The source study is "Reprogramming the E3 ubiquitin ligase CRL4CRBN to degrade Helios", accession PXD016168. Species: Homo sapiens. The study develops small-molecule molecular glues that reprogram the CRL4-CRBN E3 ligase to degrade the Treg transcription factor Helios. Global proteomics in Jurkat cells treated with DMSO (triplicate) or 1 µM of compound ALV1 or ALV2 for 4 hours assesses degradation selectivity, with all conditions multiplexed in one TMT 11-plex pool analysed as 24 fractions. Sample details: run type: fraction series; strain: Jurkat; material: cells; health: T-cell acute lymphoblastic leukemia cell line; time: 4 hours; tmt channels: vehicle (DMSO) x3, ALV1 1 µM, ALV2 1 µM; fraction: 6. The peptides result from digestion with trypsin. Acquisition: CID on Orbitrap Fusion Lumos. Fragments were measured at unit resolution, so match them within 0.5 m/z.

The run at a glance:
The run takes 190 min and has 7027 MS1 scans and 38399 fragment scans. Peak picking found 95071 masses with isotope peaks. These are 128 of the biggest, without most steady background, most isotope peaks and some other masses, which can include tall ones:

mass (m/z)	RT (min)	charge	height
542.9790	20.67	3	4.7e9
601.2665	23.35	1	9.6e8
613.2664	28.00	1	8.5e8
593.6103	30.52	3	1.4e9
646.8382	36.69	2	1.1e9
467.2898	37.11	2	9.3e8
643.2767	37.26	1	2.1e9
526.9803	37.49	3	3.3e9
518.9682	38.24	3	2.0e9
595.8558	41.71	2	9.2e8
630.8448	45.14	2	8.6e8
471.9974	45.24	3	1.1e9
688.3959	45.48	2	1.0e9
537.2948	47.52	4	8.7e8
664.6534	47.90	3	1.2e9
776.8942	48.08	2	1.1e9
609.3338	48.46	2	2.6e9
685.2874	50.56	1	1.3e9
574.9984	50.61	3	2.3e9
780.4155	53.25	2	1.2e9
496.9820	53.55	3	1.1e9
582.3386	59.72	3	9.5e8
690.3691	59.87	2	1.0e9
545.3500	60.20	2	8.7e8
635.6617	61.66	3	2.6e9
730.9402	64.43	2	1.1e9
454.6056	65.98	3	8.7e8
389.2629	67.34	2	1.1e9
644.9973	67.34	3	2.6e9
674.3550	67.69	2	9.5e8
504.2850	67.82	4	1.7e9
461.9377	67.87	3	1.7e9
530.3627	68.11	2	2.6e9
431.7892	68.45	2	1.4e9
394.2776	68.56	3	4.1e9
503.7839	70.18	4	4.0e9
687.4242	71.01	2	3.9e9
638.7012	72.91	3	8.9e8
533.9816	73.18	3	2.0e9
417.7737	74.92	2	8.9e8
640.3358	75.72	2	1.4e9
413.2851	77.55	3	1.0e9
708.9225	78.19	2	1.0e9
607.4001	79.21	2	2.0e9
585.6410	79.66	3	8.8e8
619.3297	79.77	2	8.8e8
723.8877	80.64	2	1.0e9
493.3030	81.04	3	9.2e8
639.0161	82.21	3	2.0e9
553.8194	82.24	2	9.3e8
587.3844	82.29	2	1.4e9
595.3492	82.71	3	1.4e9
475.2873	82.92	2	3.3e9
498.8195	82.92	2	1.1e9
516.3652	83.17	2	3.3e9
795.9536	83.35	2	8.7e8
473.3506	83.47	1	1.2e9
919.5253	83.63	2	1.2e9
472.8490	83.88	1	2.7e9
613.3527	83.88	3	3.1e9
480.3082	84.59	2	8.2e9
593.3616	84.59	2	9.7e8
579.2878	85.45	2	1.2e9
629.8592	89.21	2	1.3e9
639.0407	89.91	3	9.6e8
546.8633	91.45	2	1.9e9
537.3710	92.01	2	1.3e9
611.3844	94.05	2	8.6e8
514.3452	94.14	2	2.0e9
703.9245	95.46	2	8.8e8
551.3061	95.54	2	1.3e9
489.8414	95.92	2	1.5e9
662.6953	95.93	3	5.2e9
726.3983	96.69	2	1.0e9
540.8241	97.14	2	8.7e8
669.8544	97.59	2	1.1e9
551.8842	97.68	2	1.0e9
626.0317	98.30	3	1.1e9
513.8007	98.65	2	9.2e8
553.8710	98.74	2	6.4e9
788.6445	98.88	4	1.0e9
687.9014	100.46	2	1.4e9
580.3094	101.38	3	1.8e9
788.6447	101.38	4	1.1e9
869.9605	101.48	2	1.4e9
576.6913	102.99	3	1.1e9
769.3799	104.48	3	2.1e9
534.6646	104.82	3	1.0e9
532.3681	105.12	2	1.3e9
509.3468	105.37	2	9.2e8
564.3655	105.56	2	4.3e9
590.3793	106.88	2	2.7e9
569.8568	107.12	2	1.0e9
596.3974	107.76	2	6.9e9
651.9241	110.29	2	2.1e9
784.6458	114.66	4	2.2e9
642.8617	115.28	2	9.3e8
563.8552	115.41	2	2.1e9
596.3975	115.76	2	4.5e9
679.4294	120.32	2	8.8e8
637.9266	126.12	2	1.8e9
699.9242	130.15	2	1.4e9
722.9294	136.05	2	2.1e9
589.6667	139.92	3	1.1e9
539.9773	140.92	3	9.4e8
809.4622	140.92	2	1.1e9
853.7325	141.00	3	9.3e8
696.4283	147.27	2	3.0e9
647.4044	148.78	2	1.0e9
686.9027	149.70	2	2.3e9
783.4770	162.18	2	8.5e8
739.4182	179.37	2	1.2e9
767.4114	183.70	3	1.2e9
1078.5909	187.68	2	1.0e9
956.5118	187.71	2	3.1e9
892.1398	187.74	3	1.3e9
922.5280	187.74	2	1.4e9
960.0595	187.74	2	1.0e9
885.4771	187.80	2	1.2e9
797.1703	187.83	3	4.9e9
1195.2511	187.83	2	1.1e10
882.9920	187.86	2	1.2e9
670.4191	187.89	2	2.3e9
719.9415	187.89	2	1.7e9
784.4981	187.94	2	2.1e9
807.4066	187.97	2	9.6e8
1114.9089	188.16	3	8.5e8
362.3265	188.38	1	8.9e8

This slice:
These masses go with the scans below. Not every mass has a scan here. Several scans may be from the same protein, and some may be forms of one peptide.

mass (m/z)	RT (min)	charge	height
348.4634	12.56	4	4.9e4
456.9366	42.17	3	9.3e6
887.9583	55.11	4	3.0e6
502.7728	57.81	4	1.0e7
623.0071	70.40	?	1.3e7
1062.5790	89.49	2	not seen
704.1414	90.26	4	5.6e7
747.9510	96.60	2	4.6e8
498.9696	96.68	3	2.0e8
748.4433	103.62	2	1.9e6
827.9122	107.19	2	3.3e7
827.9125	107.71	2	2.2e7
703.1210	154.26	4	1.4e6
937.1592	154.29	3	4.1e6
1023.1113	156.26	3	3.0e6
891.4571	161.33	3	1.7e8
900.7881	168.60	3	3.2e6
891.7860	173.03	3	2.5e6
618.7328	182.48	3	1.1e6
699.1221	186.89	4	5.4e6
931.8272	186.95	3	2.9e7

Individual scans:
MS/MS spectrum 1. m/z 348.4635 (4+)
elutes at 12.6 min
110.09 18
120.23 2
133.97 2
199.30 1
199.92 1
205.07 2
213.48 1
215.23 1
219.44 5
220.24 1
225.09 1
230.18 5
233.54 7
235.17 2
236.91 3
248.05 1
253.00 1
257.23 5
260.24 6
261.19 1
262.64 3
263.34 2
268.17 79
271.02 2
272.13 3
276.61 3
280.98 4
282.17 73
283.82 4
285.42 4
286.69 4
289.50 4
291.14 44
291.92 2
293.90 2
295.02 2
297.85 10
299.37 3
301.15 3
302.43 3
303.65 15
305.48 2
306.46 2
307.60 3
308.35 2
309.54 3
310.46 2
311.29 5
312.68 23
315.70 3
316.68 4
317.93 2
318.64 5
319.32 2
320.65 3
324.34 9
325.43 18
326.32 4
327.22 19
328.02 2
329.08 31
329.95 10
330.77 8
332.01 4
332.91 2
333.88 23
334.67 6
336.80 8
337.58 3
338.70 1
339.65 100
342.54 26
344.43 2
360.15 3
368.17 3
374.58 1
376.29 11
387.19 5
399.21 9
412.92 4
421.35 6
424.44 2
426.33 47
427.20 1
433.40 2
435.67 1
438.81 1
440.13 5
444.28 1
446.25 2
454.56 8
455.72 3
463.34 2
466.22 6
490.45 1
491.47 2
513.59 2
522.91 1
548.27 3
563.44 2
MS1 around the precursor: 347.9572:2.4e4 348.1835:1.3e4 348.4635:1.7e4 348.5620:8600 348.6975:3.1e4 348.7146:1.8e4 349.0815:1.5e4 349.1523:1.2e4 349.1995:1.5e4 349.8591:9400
Peptide: (tmt)-VHQINGHK(tmt) [98%]
From: Protein kinase C eta type (PRKCH, P24723)
Interpreted peaks:
376.29 y_1 +K(tmt)
342.54 y_4^2 +NGH
399.21 y_5^2 +I
329.08 b_1 +(tmt)-V
466.22 b_2 +H
297.85 b_3^2 +Q
110.09 imm. H

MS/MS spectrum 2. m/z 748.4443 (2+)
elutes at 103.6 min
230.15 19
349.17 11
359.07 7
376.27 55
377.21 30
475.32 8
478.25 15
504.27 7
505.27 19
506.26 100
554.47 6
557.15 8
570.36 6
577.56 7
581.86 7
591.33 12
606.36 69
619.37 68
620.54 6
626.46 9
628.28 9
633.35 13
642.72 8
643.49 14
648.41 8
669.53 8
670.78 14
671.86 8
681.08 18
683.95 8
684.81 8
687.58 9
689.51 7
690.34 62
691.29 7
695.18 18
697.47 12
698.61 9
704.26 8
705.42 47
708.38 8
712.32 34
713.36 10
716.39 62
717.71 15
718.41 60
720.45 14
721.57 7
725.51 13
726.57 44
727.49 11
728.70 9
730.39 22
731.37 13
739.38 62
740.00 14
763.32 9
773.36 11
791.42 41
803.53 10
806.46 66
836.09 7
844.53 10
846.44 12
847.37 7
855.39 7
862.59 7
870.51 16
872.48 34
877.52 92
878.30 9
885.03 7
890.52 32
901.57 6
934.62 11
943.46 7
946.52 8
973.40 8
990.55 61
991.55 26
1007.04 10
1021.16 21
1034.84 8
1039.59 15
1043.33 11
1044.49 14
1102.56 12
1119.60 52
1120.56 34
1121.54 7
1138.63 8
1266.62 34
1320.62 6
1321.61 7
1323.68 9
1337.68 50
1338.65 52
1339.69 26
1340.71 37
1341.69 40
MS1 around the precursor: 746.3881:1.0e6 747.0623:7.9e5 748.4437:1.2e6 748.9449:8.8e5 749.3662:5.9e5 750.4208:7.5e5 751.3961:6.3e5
Peptide: (tmt)-FQ(deam)IATVTEK(tmt) [99%]
From: Proteasome subunit beta type-4 (PSMB4, P28070)
Interpreted peaks:
376.27 y_1 +K(tmt)
505.27 y_2 +E
606.36 y_3 +T
705.42 y_4 +V
806.46 y_5 +T
877.52 y_6 +A
990.55 y_7 +I
1119.60 y_8 +Q(deam)
377.21 b_1 +(tmt)-F
506.26 b_2 +Q(deam)
619.37 b_3 +I
690.34 b_4 +A
791.42 b_5 +T
890.52 b_6 +V
773.36 b_5-H2O
872.48 b_6-H2O
349.17 a_1
478.25 a_2
591.33 a_3
862.59 a_6
1102.56 b_8-H2O or y_8-NH3
739.38 precursor-H2O^2
620.54 b_3 13C
691.29 b_4 13C

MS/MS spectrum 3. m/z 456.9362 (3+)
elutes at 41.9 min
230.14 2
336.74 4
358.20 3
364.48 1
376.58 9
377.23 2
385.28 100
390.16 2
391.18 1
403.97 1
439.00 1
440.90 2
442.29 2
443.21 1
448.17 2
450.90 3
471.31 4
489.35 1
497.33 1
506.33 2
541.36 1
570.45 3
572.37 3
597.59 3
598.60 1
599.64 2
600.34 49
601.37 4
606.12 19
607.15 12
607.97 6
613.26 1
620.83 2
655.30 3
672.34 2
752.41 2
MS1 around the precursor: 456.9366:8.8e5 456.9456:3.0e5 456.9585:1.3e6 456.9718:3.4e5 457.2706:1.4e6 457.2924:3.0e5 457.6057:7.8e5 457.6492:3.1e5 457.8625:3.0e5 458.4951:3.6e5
Peptide: (tmt)-QIEPPFRPR [99%]
From: Protein kinase C eta type (PRKCH, P24723)
Interpreted peaks:
672.34 y_5
336.74 y_5^2
385.28 y_6^2 +P
506.33 y_8^2 +IE
358.20 b_1 +(tmt)-Q
600.34 b_3 +IE
440.90 y_7-H2O^2
572.37 a_3
376.58 y_6-NH3^2 or y_6-H2O^2
601.37 b_3 13C

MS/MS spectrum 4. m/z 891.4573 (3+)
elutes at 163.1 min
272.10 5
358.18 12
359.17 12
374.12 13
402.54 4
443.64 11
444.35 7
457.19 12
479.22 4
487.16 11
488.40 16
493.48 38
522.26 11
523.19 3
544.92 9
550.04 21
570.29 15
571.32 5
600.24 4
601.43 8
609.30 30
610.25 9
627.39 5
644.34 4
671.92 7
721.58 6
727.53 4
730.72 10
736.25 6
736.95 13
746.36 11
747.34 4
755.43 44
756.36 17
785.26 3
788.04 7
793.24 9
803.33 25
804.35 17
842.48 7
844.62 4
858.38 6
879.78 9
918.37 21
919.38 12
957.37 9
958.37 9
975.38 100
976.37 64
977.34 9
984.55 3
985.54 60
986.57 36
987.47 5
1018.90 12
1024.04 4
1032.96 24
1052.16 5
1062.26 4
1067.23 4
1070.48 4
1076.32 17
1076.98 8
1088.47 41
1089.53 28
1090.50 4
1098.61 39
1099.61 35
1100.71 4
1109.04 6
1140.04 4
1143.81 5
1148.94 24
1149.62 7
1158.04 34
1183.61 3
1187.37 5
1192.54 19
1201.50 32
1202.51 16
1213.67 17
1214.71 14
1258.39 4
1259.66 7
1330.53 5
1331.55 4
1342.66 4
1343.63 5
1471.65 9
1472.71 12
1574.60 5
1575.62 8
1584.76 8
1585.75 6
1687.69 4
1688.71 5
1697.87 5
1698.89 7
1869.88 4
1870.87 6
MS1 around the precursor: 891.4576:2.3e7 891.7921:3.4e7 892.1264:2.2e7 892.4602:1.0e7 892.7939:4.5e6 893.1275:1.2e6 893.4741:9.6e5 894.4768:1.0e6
Peptide: (tmt)-QVLGQMVIDEELLGDGHSYSPR [99%]
From: Proteasome subunit beta type-4 (PSMB4, P28070)
Interpreted peaks:
272.10 y_2 +PR
359.17 y_3 +S
522.26 y_4 +Y
609.30 y_5 +S
746.36 y_6 +H
374.12 y_6^2
803.33 y_7 +G
918.37 y_8 +D
975.38 y_9 +G
488.40 y_9^2
1088.47 y_10 +L
544.92 y_10^2
1201.50 y_11 +L
601.43 y_11^2
1330.53 y_12 +E
730.72 y_13^2 +E
487.16 y_13^3
1574.60 y_14 +D
788.04 y_14^2
1687.69 y_15 +I
844.62 y_15^2
1052.16 y_19^2
358.18 b_1 +(tmt)-Q
457.19 b_2 +V
570.29 b_3 +L
627.39 b_4 +G
755.43 b_5 +Q
985.54 b_7 +MV
493.48 b_7^2
1098.61 b_8 +I
550.04 b_8^2
1213.67 b_9 +D
1342.66 b_10 +E
1471.65 b_11 +E
1584.76 b_12 +L
793.24 b_12^2
1697.87 b_13 +L
1869.88 b_15 +GD
1032.96 b_17^2 +GH
1076.32 b_18^2 +S
785.26 y_7-H2O
957.37 y_9-H2O
1070.48 y_10-H2O
1158.04 y_21^2 or b_19^2
1192.54 b_20-NH3^2 or b_20-H2O^2
523.19 y_4 13C
571.32 b_3 13C
610.25 y_5 13C
747.34 y_6 13C
756.36 b_5 13C
919.38 y_8 13C
976.37 y_9 13C
986.57 b_7 13C
1089.53 y_10 13C
1202.51 y_11 13C
1214.71 b_9 13C
1331.55 y_12 13C
1585.75 b_12 13C
1688.71 y_15 13C

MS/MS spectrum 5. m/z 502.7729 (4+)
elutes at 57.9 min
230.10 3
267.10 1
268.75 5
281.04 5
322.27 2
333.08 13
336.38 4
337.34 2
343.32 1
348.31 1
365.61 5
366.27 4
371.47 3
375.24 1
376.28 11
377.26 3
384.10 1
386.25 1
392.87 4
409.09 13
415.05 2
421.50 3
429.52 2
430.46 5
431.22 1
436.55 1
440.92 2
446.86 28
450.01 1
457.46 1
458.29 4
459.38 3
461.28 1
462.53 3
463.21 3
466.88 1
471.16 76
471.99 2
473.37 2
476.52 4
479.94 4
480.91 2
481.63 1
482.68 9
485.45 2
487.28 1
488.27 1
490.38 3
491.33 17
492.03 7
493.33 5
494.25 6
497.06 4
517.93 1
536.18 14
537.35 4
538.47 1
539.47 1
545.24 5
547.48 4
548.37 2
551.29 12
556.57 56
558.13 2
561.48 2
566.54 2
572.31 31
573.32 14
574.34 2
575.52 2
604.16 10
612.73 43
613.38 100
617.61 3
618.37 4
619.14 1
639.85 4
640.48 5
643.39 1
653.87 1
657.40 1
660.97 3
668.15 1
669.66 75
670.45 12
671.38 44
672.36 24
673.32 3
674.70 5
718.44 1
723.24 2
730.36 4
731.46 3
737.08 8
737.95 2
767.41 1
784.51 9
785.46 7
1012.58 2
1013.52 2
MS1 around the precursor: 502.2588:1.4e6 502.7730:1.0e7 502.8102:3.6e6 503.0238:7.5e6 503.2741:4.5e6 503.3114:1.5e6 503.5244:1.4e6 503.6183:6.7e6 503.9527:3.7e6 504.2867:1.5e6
Peptide: (tmt)-LDNVLLDHEGHC(cam)K(tmt) [99%]
From: Protein kinase C eta type (PRKCH, P24723)
Interpreted peaks:
376.28 y_1 +K(tmt)
536.18 y_2 +C(cam)
730.36 y_4 +GH
333.08 y_6^3 +HE
556.57 y_7^2 +D
612.73 y_8^2 +L
409.09 y_8^3
669.66 y_9^2 +L
446.86 y_9^3
458.29 b_2 +(tmt)-LD
572.31 b_3 +N
671.38 b_4 +V
784.51 b_5 +L
639.85 b_9^2
377.26 y_1 13C
537.35 y_2 13C
573.32 b_3 13C
672.36 b_4 13C

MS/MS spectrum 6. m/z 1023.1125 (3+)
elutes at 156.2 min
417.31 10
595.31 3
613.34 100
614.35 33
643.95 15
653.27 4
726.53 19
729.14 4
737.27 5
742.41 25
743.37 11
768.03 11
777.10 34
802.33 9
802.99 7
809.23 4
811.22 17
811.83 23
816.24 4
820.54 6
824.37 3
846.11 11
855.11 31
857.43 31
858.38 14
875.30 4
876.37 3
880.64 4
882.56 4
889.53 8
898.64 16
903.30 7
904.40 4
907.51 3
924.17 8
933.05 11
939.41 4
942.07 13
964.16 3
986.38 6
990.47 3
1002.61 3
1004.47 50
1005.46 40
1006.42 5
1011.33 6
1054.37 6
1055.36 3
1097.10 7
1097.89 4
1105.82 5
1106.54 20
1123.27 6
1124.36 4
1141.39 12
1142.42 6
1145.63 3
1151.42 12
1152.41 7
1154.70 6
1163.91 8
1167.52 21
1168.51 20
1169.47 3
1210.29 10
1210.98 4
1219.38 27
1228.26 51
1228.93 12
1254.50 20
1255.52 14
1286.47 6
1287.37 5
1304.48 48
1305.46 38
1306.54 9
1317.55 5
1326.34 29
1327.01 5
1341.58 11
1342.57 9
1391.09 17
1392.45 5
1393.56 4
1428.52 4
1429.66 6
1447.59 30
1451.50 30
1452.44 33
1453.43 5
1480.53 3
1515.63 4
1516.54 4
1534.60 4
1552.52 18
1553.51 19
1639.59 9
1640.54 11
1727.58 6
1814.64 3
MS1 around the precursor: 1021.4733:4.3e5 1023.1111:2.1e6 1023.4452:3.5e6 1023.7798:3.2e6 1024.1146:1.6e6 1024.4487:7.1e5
Peptide: (tmt)-YNDDSDDSYFTSSSSYFDEPVELR [99%]
From: ADP-ribosylation factor GTPase-activating protein 3 (ARFGAP3, Q9NP61)
Interpreted peaks:
417.31 y_3 +ELR
613.34 y_5 +PV
742.41 y_6 +E
857.43 y_7 +D
1004.47 y_8 +F
1167.52 y_9 +Y
1254.50 y_10 +S
1341.58 y_11 +S
1428.52 y_12 +S
1515.63 y_13 +S
882.56 y_15^2 +FT
964.16 y_16^2 +Y
737.27 b_4
824.37 b_5 +S
939.41 b_6 +D
1054.37 b_7 +D
1141.39 b_8 +S
1304.48 b_9 +Y
1451.50 b_10 +F
1552.52 b_11 +T
1639.59 b_12 +S
820.54 b_12^2
907.51 b_14^2 +SS
1163.91 b_18^2
1228.26 b_19^2 +E
1326.34 b_21^2 +PV
1447.59 b_23^2 +EL
595.31 y_5-H2O
986.38 y_8-H2O
1286.47 b_9-H2O
1534.60 b_11-H2O
811.22 b_12-H2O^2
855.11 b_13-H2O^2
942.07 b_15-H2O^2
614.35 y_5 13C
743.37 y_6 13C
858.38 y_7 13C
1005.46 y_8 13C
1055.36 b_7 13C
1142.42 b_8 13C
1255.52 y_10 13C
1305.46 b_9 13C
1342.57 y_11 13C
1452.44 b_10 13C
1516.54 y_13 13C
1553.51 b_11 13C
1640.54 b_12 13C

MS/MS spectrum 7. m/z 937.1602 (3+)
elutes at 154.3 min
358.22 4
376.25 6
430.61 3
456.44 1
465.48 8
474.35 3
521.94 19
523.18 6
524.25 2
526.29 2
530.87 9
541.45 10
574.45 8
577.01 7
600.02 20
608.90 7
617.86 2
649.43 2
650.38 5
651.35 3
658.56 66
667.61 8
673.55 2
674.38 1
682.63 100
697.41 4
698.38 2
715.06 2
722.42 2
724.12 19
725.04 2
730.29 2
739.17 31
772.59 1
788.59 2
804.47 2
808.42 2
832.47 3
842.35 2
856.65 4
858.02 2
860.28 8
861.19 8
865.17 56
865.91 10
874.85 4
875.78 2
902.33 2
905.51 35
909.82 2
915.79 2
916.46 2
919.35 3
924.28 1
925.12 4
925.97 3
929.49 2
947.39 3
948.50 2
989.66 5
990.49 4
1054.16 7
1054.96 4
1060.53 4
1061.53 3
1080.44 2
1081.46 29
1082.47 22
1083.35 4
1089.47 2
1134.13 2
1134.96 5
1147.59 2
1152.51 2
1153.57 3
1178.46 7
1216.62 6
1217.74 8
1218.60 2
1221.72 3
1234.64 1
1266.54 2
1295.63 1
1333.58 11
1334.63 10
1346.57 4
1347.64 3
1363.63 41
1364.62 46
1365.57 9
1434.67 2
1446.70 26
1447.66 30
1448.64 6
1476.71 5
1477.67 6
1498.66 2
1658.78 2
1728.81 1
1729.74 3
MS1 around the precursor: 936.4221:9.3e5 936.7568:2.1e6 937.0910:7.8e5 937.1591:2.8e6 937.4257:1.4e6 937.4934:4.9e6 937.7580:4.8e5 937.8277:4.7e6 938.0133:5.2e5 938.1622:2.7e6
Peptide: (tmt)-QPAGNYSLSSVLPNAPDM(ox)AQFK(tmt) [99%]
From: ADP-ribosylation factor GTPase-activating protein 3 (ARFGAP3, Q9NP61)
Interpreted peaks:
376.25 y_1 +K(tmt)
1081.46 y_7
541.45 y_7^2
1152.51 y_8 +A
1363.63 y_10 +PN
682.63 y_10^2
1476.71 y_11 +L
739.17 y_11^2
526.29 b_3 +(tmt)-QPA
697.41 b_5 +GN
860.28 b_6 +Y
947.39 b_7 +S
1060.53 b_8 +L
530.87 b_8^2
574.45 b_9^2 +S
1333.58 b_11 +SV
667.61 b_11^2
1446.70 b_12 +L
724.12 b_12^2
1728.81 b_15 +PNA
865.17 b_15^2
1346.57 y_10-NH3
1216.62 b_10-H2O
658.56 b_11-H2O^2
1134.96 b_20-H2O^2
698.38 b_5 13C
948.50 b_7 13C
1061.53 b_8 13C
1082.47 y_7 13C
1334.63 b_11 13C
1347.64 y_10-NH3 13C

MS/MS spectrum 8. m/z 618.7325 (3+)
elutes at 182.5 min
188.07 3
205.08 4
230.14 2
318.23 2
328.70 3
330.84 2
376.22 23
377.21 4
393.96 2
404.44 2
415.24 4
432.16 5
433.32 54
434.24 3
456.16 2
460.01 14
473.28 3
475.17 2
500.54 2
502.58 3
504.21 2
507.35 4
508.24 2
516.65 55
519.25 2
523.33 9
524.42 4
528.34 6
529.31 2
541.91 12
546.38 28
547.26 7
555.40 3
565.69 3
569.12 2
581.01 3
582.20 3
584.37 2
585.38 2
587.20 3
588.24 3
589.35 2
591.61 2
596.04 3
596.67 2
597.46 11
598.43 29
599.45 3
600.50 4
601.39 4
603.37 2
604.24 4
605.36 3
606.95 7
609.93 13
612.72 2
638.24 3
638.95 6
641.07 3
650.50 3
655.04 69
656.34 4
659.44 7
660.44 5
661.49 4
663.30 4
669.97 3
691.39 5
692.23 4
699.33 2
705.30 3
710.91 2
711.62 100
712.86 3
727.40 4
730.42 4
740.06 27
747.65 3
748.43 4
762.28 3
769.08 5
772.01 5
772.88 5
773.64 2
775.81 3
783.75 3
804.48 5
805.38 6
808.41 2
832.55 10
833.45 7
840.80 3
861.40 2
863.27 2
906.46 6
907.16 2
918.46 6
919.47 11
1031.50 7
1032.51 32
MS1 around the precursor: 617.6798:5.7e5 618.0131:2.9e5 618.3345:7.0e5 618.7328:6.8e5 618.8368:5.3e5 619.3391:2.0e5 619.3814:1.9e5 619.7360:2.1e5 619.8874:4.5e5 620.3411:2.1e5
Peptide: (tmt)-IIVPNSTAGLIIGK(tmt) [75%]; (tmt)-LIVPNSTAGLIIGK(tmt) [10%]
I/L variants: identical fragment masses.
From: RNA-binding protein Nova-1 (NOVA1, P51513) (or a close relative)
Interpreted peaks (top candidate):
376.22 y_1 +K(tmt)
433.32 y_2 +G
546.38 y_3 +I
659.44 y_4 +I
555.40 b_3 +(tmt)-IIV
541.91 b_9^2
598.43 b_10^2 +L
655.04 b_11^2 +I
711.62 b_12^2 +I
740.06 b_13^2 +G
377.21 y_1 13C
434.24 y_2 13C
547.26 y_3 13C

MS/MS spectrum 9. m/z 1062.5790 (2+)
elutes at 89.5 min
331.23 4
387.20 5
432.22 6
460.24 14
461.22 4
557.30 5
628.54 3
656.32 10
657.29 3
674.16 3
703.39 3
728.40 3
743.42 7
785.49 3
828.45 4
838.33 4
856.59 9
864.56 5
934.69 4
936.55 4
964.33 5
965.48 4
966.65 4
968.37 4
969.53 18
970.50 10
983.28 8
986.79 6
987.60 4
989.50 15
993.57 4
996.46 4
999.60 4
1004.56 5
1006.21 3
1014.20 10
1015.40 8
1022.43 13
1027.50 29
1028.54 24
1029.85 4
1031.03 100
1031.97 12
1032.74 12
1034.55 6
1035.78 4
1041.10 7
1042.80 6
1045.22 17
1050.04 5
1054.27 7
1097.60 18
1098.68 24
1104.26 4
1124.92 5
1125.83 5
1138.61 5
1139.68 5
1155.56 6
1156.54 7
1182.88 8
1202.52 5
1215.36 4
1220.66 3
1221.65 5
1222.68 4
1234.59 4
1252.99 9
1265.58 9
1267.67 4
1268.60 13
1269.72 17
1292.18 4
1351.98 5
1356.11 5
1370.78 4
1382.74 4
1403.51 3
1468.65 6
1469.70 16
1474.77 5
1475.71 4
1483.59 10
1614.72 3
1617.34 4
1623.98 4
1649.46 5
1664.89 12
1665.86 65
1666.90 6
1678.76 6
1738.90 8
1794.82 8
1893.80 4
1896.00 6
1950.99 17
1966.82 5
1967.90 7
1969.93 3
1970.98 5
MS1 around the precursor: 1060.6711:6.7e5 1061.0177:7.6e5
Peptide: (tmt)-TEPVSILQPQTTVNPDR [99%]
From: RNA-binding protein Nova-1 (NOVA1, P51513)
Interpreted peaks:
387.20 y_3 +PDR
1027.50 y_9
1155.56 y_10 +Q
1268.60 y_11 +L
1468.65 y_13 +SI
1664.89 y_15 +PV
331.23 b_1 +(tmt)-T
460.24 b_2 +E
557.30 b_3 +P
656.32 b_4 +V
743.42 b_5 +S
856.59 b_6 +I
969.53 b_7 +L
1097.60 b_8 +Q
1623.98 b_13
1138.61 y_10-NH3
432.22 a_2
828.45 a_6
461.22 b_2 13C
657.29 b_4 13C
970.50 b_7 13C

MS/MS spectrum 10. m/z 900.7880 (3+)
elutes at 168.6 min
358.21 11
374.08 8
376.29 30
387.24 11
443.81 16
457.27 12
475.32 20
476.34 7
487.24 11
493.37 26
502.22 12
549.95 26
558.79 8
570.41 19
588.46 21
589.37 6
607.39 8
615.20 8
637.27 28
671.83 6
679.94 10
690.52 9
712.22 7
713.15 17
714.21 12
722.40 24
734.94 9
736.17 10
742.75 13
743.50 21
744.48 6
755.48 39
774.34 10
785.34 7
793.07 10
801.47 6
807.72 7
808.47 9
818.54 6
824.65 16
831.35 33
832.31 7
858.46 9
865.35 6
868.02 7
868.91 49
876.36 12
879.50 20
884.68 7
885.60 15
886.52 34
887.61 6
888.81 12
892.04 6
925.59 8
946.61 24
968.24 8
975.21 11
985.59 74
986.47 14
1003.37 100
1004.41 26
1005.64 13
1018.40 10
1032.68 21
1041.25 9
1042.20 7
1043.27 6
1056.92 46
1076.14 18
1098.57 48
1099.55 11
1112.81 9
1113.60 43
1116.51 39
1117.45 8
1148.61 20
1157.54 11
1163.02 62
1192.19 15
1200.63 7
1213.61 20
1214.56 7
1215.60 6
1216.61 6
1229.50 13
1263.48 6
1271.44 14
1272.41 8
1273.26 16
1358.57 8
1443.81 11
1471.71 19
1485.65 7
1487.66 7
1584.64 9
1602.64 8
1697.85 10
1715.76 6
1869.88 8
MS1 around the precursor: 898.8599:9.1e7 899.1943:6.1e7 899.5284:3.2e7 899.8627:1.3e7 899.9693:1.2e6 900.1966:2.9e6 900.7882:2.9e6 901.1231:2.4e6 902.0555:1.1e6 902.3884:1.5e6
Relative to scan 4, the neutral mass is about 27.99 Da heavier. Shared peaks include scan 4's b_7, b_8, b_9, b_11, b_13, b_15, b_17^2 and b_18^2. Moved by the same mass: scan 4's y_3 to 387.24, y_5 to 637.27, y_6 to 774.34, y_7 to 831.35, y_9 to 1003.37.
Peptide: (tmt)-QVLGQMVIDEELLGDGHSYS(fo)PR [85%]; another sequence or form [15%]
From: Proteasome subunit beta type-4 (PSMB4, P28070)
Interpreted peaks:
387.24 y_3 +S(fo)PR
637.27 y_5 +SY
774.34 y_6 +H
831.35 y_7 +G
1003.37 y_9 +GD
502.22 y_9^2
1116.51 y_10 +L
558.79 y_10^2
1229.50 y_11 +L
615.20 y_11^2
1358.57 y_12 +E
679.94 y_12^2
1487.66 y_13 +E
1602.64 y_14 +D
1715.76 y_15 +I
358.21 b_1 +(tmt)-Q
457.27 b_2 +V
570.41 b_3 +L
755.48 b_5 +GQ
886.52 b_6 +M
985.59 b_7 +V
1098.57 b_8 +I
1213.61 b_9 +D
1471.71 b_11 +EE
1697.85 b_13 +LL
1869.88 b_15 +GD
1032.68 b_17^2 +GH
1076.14 b_18^2 +S
1157.54 b_19^2 +Y
1263.48 b_21^2 +S(fo)P
1056.92 y_19-H2O^2
1113.60 y_20-H2O^2
1163.02 y_21-H2O^2
868.91 b_14-H2O^2
1148.61 b_19-H2O^2
493.37 b_7^2 or y_9-H2O^2
793.07 b_12^2 or y_14-H2O^2
858.46 y_15^2 or a_6
1584.64 y_14-H2O or b_12
832.31 y_7 13C
887.61 b_6 13C
986.47 b_7 13C
1004.41 y_9 13C
1099.55 b_8 13C
1117.45 y_10 13C
1214.56 b_9 13C

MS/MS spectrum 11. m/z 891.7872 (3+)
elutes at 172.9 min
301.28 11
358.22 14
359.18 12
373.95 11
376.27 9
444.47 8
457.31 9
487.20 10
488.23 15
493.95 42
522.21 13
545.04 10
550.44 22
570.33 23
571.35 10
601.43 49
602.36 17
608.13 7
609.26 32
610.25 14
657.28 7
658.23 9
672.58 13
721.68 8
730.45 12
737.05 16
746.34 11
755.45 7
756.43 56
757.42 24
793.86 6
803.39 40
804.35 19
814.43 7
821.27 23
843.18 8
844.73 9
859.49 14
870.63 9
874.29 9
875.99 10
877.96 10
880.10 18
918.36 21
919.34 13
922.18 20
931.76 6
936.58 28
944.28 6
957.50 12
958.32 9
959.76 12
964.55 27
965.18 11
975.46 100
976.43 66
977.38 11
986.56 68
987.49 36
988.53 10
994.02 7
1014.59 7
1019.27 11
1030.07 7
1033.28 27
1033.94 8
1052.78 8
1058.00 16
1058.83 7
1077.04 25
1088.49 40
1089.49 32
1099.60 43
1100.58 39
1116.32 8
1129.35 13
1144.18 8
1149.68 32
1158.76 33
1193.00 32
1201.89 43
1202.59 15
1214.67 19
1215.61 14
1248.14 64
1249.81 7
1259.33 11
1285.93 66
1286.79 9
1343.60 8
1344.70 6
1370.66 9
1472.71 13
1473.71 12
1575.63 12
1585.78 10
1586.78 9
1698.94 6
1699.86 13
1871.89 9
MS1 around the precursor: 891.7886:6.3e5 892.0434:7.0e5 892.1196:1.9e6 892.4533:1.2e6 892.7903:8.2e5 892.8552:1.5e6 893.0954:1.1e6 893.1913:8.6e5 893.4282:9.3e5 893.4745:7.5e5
Relative to scan 4, this peptide measures about 0.99 Da heavier. The peaks in common include that scan's y_8, y_9, y_9^2, y_10, y_10^2, y_11^2, y_13^2 and y_15^2.
Peptide: (tmt)-QVLGQ(deam)MVIDEELLGDGHSYSPR [95%]
From: Proteasome subunit beta type-4 (PSMB4, P28070)
Interpreted peaks:
359.18 y_3 +SPR
522.21 y_4 +Y
609.26 y_5 +S
746.34 y_6 +H
373.95 y_6^2
803.39 y_7 +G
918.36 y_8 +D
975.46 y_9 +G
488.23 y_9^2
1088.49 y_10 +L
545.04 y_10^2
601.43 y_11^2 +L
730.45 y_13^2 +EE
844.73 y_15^2 +ID
959.76 y_17^2 +MV
1052.78 y_19^2 +GQ(deam)
1158.76 y_21^2 +VL
358.22 b_1 +(tmt)-Q
457.31 b_2 +V
570.33 b_3 +L
756.43 b_5 +GQ(deam)
986.56 b_7 +MV
493.95 b_7^2
1099.60 b_8 +I
550.44 b_8^2
1214.67 b_9 +D
1343.60 b_10 +E
1472.71 b_11 +E
737.05 b_11^2
1585.78 b_12 +L
793.86 b_12^2
1698.94 b_13 +L
964.55 b_16^2 +GDG
1033.28 b_17^2 +H
1077.04 b_18^2 +S
1201.89 b_20^2 +YS
859.49 a_6
444.47 y_12^3 or b_6^2
571.35 b_3 13C
610.25 y_5 13C
757.42 b_5 13C
804.35 y_7 13C
919.34 y_8 13C
976.43 y_9 13C
987.49 b_7 13C
1089.49 y_10 13C
1215.61 b_9 13C
1344.70 b_10 13C
1473.71 b_11 13C
1586.78 b_12 13C

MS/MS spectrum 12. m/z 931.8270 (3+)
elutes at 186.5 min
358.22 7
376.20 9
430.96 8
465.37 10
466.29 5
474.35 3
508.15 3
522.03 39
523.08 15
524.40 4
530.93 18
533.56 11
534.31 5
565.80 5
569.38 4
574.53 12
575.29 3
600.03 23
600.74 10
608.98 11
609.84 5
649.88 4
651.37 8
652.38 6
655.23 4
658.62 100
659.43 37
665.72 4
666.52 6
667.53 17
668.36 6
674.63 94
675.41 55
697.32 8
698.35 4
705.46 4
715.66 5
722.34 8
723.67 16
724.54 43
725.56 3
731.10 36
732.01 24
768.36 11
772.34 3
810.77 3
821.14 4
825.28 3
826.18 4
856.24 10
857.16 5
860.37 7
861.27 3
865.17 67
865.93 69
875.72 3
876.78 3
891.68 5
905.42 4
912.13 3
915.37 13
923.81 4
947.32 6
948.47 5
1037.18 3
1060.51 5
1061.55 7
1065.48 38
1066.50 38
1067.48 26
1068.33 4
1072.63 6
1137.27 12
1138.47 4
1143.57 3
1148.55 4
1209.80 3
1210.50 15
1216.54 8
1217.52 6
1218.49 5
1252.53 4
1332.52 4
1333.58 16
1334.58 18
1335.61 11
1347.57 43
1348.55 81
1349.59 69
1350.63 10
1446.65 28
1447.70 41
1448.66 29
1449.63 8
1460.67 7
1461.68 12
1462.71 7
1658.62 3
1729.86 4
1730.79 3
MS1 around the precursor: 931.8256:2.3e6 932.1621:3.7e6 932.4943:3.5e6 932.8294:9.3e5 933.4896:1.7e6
Compared with scan 7, the neutral mass is about 16.00 Da lighter. The peaks in common include that scan's b_8^2, b_9^2, b_11, b_11^2, b_12, b_12^2, b_15^2 and y_1. Shifted by that mass, divided by the ion's charge: scan 7's y_7 to 1065.48, y_7^2 to 533.56, y_10 to 1347.57, y_10^2 to 674.63, y_11 to 1460.67.
Peptide: (tmt)-QPAGNYSLSSVLPNAPDMAQFK(tmt) [99%]
From: ADP-ribosylation factor GTPase-activating protein 3 (ARFGAP3, Q9NP61)
Interpreted peaks:
376.20 y_1 +K(tmt)
651.37 y_3 +QF
722.34 y_4 +A
1065.48 y_7 +PDM
533.56 y_7^2
1347.57 y_10 +PNA
674.63 y_10^2
1460.67 y_11 +L
731.10 y_11^2
923.81 y_15^2
697.32 b_5
860.37 b_6 +Y
947.32 b_7 +S
1060.51 b_8 +L
530.93 b_8^2
574.53 b_9^2 +S
1333.58 b_11 +SV
667.53 b_11^2
1446.65 b_12 +L
723.67 b_12^2
865.17 b_15^2 +PNA
508.15 b_3-H2O
1216.54 b_10-H2O
658.62 b_11-H2O^2
915.37 y_15-NH3^2 or y_15-H2O^2
698.35 b_5 13C
861.27 b_6 13C
948.47 b_7 13C

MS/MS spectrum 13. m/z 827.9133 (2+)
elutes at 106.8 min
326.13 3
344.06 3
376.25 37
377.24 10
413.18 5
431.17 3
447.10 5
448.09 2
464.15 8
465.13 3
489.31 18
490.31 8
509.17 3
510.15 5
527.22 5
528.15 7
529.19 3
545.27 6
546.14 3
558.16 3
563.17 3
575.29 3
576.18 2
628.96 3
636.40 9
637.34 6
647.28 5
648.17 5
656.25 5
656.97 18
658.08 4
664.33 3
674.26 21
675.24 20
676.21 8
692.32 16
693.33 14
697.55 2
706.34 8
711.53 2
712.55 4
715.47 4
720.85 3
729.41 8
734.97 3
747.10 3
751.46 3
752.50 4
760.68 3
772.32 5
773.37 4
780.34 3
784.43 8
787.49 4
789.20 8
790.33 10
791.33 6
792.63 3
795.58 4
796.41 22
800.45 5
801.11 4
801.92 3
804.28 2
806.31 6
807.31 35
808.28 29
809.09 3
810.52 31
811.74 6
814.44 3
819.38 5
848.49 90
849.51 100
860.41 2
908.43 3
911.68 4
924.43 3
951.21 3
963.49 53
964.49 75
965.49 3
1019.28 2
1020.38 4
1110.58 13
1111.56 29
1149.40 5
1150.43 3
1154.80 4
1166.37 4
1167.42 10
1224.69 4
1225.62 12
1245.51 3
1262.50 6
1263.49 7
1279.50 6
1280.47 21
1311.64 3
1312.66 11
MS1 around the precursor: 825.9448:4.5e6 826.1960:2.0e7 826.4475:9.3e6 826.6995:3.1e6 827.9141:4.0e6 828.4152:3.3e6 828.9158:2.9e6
Peptide: EDVSNFDPDFIK(tmt) [99%]
From: Protein kinase C eta type (PRKCH, P24723)
Interpreted peaks:
376.25 y_1 +K(tmt)
489.31 y_2 +I
636.40 y_3 +F
751.46 y_4 +D
848.49 y_5 +P
963.49 y_6 +D
1110.58 y_7 +F
1224.69 y_8 +N
1311.64 y_9 +S
344.06 b_3 +EDV
431.17 b_4 +S
545.27 b_5 +N
692.32 b_6 +F
807.31 b_7 +D
1019.28 b_9 +PD
1166.37 b_10 +F
1279.50 b_11 +I
326.13 b_3-H2O
413.18 b_4-H2O
527.22 b_5-H2O
528.15 b_5-NH3
674.26 b_6-H2O
789.20 b_7-H2O
790.33 b_7-NH3
1149.40 b_10-NH3
1262.50 b_11-NH3
377.24 y_1 13C
529.19 b_5-NH3 13C
791.33 b_7-NH3 13C
1150.43 b_10-NH3 13C

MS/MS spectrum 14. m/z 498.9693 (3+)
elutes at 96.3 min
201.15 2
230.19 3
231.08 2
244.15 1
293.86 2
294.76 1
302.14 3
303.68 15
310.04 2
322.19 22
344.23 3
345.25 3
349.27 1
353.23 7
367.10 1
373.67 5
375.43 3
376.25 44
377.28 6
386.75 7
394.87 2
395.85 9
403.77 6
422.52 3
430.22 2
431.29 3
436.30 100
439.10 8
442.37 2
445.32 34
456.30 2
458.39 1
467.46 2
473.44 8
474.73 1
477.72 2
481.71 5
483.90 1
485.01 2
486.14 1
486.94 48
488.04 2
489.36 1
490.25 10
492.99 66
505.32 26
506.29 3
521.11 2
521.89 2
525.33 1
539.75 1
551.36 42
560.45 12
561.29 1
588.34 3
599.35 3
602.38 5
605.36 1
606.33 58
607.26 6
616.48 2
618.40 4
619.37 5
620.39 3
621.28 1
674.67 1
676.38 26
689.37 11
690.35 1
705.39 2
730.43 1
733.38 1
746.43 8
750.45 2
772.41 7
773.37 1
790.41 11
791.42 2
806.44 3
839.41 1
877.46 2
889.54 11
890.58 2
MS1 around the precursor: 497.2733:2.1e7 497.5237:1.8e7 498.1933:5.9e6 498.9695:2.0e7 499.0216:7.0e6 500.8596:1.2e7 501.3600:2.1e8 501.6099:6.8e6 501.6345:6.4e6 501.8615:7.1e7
Compared with scan 2, this peptide measures about 0.99 Da lighter. Shared peaks include that scan's y_1, y_3 and y_5.
Peptide: (tmt)-FQIATVTEK(tmt) [99%]
From: Proteasome subunit beta type-4 (PSMB4, P28070)
Interpreted peaks:
376.25 y_1 +K(tmt)
606.33 y_3 +TE
303.68 y_3^2
353.23 y_4^2 +V
806.44 y_5 +T
403.77 y_5^2
618.40 b_3 +(tmt)-FQI
689.37 b_4 +A
790.41 b_5 +T
395.85 b_5^2
889.54 b_6 +V
445.32 b_6^2
560.45 b_8^2 +TE
588.34 y_3-H2O
772.41 b_5-H2O
386.75 b_5-H2O^2
436.30 b_6-H2O^2
486.94 b_7-H2O^2 or y_7-H2O^2
505.32 y_2 or b_2
492.99 precursor-H2O^3
607.26 y_3 13C
690.35 b_4 13C
773.37 b_5-H2O 13C
791.42 b_5 13C
890.58 b_6 13C

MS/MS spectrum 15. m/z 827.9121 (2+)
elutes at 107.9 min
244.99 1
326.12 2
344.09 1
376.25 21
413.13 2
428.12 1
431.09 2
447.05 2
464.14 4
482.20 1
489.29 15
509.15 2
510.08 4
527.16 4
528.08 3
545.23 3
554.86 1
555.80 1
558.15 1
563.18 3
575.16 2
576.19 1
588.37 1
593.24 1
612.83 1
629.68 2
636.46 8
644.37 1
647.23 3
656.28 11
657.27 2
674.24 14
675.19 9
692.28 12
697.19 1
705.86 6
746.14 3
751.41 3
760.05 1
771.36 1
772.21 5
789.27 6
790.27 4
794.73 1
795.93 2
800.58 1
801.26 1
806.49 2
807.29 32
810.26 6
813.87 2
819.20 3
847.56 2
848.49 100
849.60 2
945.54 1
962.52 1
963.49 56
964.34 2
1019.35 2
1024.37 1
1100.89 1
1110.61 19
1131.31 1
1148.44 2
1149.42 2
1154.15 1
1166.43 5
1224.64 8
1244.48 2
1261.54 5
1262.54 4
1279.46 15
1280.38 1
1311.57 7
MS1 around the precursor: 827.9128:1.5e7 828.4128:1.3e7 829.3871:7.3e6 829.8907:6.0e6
The same precursor as scan 13. Recurring here: scan 13's y_2, y_3, y_4, y_5, y_6, y_7, y_8 and y_9.
Peptide: EDVSNFDPDFIK(tmt) [99%]
From: Protein kinase C eta type (PRKCH, P24723)
Interpreted peaks:
376.25 y_1 +K(tmt)
489.29 y_2 +I
636.46 y_3 +F
751.41 y_4 +D
848.49 y_5 +P
963.49 y_6 +D
1110.61 y_7 +F
1224.64 y_8 +N
1311.57 y_9 +S
656.28 y_9^2
705.86 y_10^2 +V
545.23 b_5
692.28 b_6 +F
807.29 b_7 +D
1019.35 b_9 +PD
1166.43 b_10 +F
1279.46 b_11 +I
326.12 b_3-H2O
413.13 b_4-H2O
527.16 b_5-H2O
674.24 b_6-H2O
789.27 b_7-H2O
1148.44 b_10-H2O
1261.54 b_11-H2O
849.60 y_5 13C
964.34 y_6 13C
1280.38 b_11 13C

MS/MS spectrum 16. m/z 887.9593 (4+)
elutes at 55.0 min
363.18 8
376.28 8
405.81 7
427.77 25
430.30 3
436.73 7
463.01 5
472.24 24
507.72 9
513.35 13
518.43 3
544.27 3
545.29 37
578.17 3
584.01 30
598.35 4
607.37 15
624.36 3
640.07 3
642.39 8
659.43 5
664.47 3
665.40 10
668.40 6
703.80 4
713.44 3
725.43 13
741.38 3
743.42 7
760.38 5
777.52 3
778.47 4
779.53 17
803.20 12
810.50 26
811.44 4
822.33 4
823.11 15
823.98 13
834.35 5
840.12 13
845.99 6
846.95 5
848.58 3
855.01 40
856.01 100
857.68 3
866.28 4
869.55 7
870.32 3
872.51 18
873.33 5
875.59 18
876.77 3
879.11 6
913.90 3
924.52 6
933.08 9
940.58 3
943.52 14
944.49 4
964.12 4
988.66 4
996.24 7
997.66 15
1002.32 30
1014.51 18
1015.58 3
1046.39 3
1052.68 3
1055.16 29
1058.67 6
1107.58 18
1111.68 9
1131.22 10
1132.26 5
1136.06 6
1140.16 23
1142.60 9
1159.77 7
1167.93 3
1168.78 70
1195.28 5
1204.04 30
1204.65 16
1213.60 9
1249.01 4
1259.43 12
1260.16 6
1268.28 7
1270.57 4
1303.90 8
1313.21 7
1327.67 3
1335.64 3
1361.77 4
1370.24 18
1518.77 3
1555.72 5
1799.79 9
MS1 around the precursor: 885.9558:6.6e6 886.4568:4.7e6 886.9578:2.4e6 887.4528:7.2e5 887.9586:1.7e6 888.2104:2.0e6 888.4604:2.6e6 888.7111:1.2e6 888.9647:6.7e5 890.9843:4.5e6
Peptide: (tmt)-TVDPTEAAQAGGLDEDGK(tmt)GPEQNPAEHK(tmt) [99%]
From: Mitotic deacetylase-associated SANT domain protein (MIDEAS, Q6PJG2)
Interpreted peaks:
376.28 y_1 +K(tmt)
513.35 y_2 +H
713.44 y_4 +AE
810.50 y_5 +P
405.81 y_5^2
924.52 y_6 +N
1052.68 y_7 +Q
1335.64 y_10 +GPE
668.40 y_10^2
875.59 y_12^2 +GK(tmt)
933.08 y_13^2 +D
997.66 y_14^2 +E
665.40 y_14^3
1055.16 y_15^2 +D
1111.68 y_16^2 +L
1140.16 y_17^2 +G
1168.78 y_18^2 +G
779.53 y_18^3
1204.04 y_19^2 +A
803.20 y_19^3
1268.28 y_20^2 +Q
1303.90 y_21^2 +A
1002.32 y_25^3
430.30 b_2 +(tmt)-TV
545.29 b_3 +D
743.42 b_5 +PT
872.51 b_6 +E
943.52 b_7 +A
472.24 b_7^2
1014.51 b_8 +A
1142.60 b_9 +Q
1213.60 b_10 +A
607.37 b_10^2
1270.57 b_11 +G
1327.67 b_12 +G
1555.72 b_14 +LD
778.47 b_14^2
1799.79 b_16 +ED
1107.58 b_18^2 +GK(tmt)
1136.06 b_19^2 +G
1313.21 b_22^2 +PEQ
1370.24 b_23^2 +N
1518.77 b_26^2 +PAE
1131.22 y_17-H2O^2
725.43 b_5-H2O
642.39 y_3 or b_4
811.44 y_5 13C
873.33 b_6 13C
944.49 b_7 13C
1015.58 b_8 13C

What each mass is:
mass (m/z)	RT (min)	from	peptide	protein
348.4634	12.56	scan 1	(tmt)-VHQINGHK(tmt)	PRKCH
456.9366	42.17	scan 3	(tmt)-QIEPPFRPR	PRKCH
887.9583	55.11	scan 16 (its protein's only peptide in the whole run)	(tmt)-TVDPTEAAQAGGLDEDGK(tmt)GPEQNPAEHK(tmt)	MIDEAS (rests on one peptide)
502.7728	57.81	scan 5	(tmt)-LDNVLLDHEGHC(cam)K(tmt)	PRKCH
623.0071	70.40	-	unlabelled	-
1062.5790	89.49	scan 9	(tmt)-TEPVSILQPQTTVNPDR	NOVA1
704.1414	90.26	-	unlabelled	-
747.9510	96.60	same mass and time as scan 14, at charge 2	(tmt)-FQIATVTEK(tmt)	PSMB4
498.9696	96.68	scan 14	(tmt)-FQIATVTEK(tmt)	PSMB4
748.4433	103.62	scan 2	(tmt)-FQ(deam)IATVTEK(tmt)	PSMB4
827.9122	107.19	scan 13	EDVSNFDPDFIK(tmt)	PRKCH
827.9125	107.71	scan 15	EDVSNFDPDFIK(tmt)	PRKCH
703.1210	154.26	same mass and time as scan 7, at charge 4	(tmt)-QPAGNYSLSSVLPNAPDM(ox)AQFK(tmt)	ARFGAP3
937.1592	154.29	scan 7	(tmt)-QPAGNYSLSSVLPNAPDM(ox)AQFK(tmt)	ARFGAP3
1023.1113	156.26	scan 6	(tmt)-YNDDSDDSYFTSSSSYFDEPVELR	ARFGAP3
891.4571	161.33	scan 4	(tmt)-QVLGQMVIDEELLGDGHSYSPR	PSMB4
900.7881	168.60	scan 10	(tmt)-QVLGQMVIDEELLGDGHSYS(fo)PR	PSMB4
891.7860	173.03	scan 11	(tmt)-QVLGQ(deam)MVIDEELLGDGHSYSPR	PSMB4
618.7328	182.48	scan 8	(tmt)-IIVPNSTAGLIIGK(tmt) (I or L uncertain)	NOVA1 (or a close relative)
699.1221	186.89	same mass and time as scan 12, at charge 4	(tmt)-QPAGNYSLSSVLPNAPDMAQFK(tmt)	ARFGAP3
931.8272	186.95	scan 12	(tmt)-QPAGNYSLSSVLPNAPDMAQFK(tmt)	ARFGAP3

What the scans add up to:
- Scans 1, 3, 5, 13 and 15: 4 peptides of Protein kinase C eta type (PRKCH, P24723). These scans cover residues 166-173, 482-494, 626-634 and 639-650 of its 683 residues.
- Scans 2, 4, 10, 11 and 14: 2 peptides of Proteasome subunit beta type-4 (PSMB4, P28070). These scans cover residues 110-131 and 232-240 of its 264 residues.
- Scans 6, 7 and 12: 2 peptides of ADP-ribosylation factor GTPase-activating protein 3 (ARFGAP3, Q9NP61). These scans cover residues 341-364 and 468-489 of its 516 residues.
- Scans 8 and 9: 2 peptides of RNA-binding protein Nova-1 (NOVA1, P51513). These scans cover residues 130-146 and 176-189 of its 507 residues. 1 of the peptides could also come from a close relative.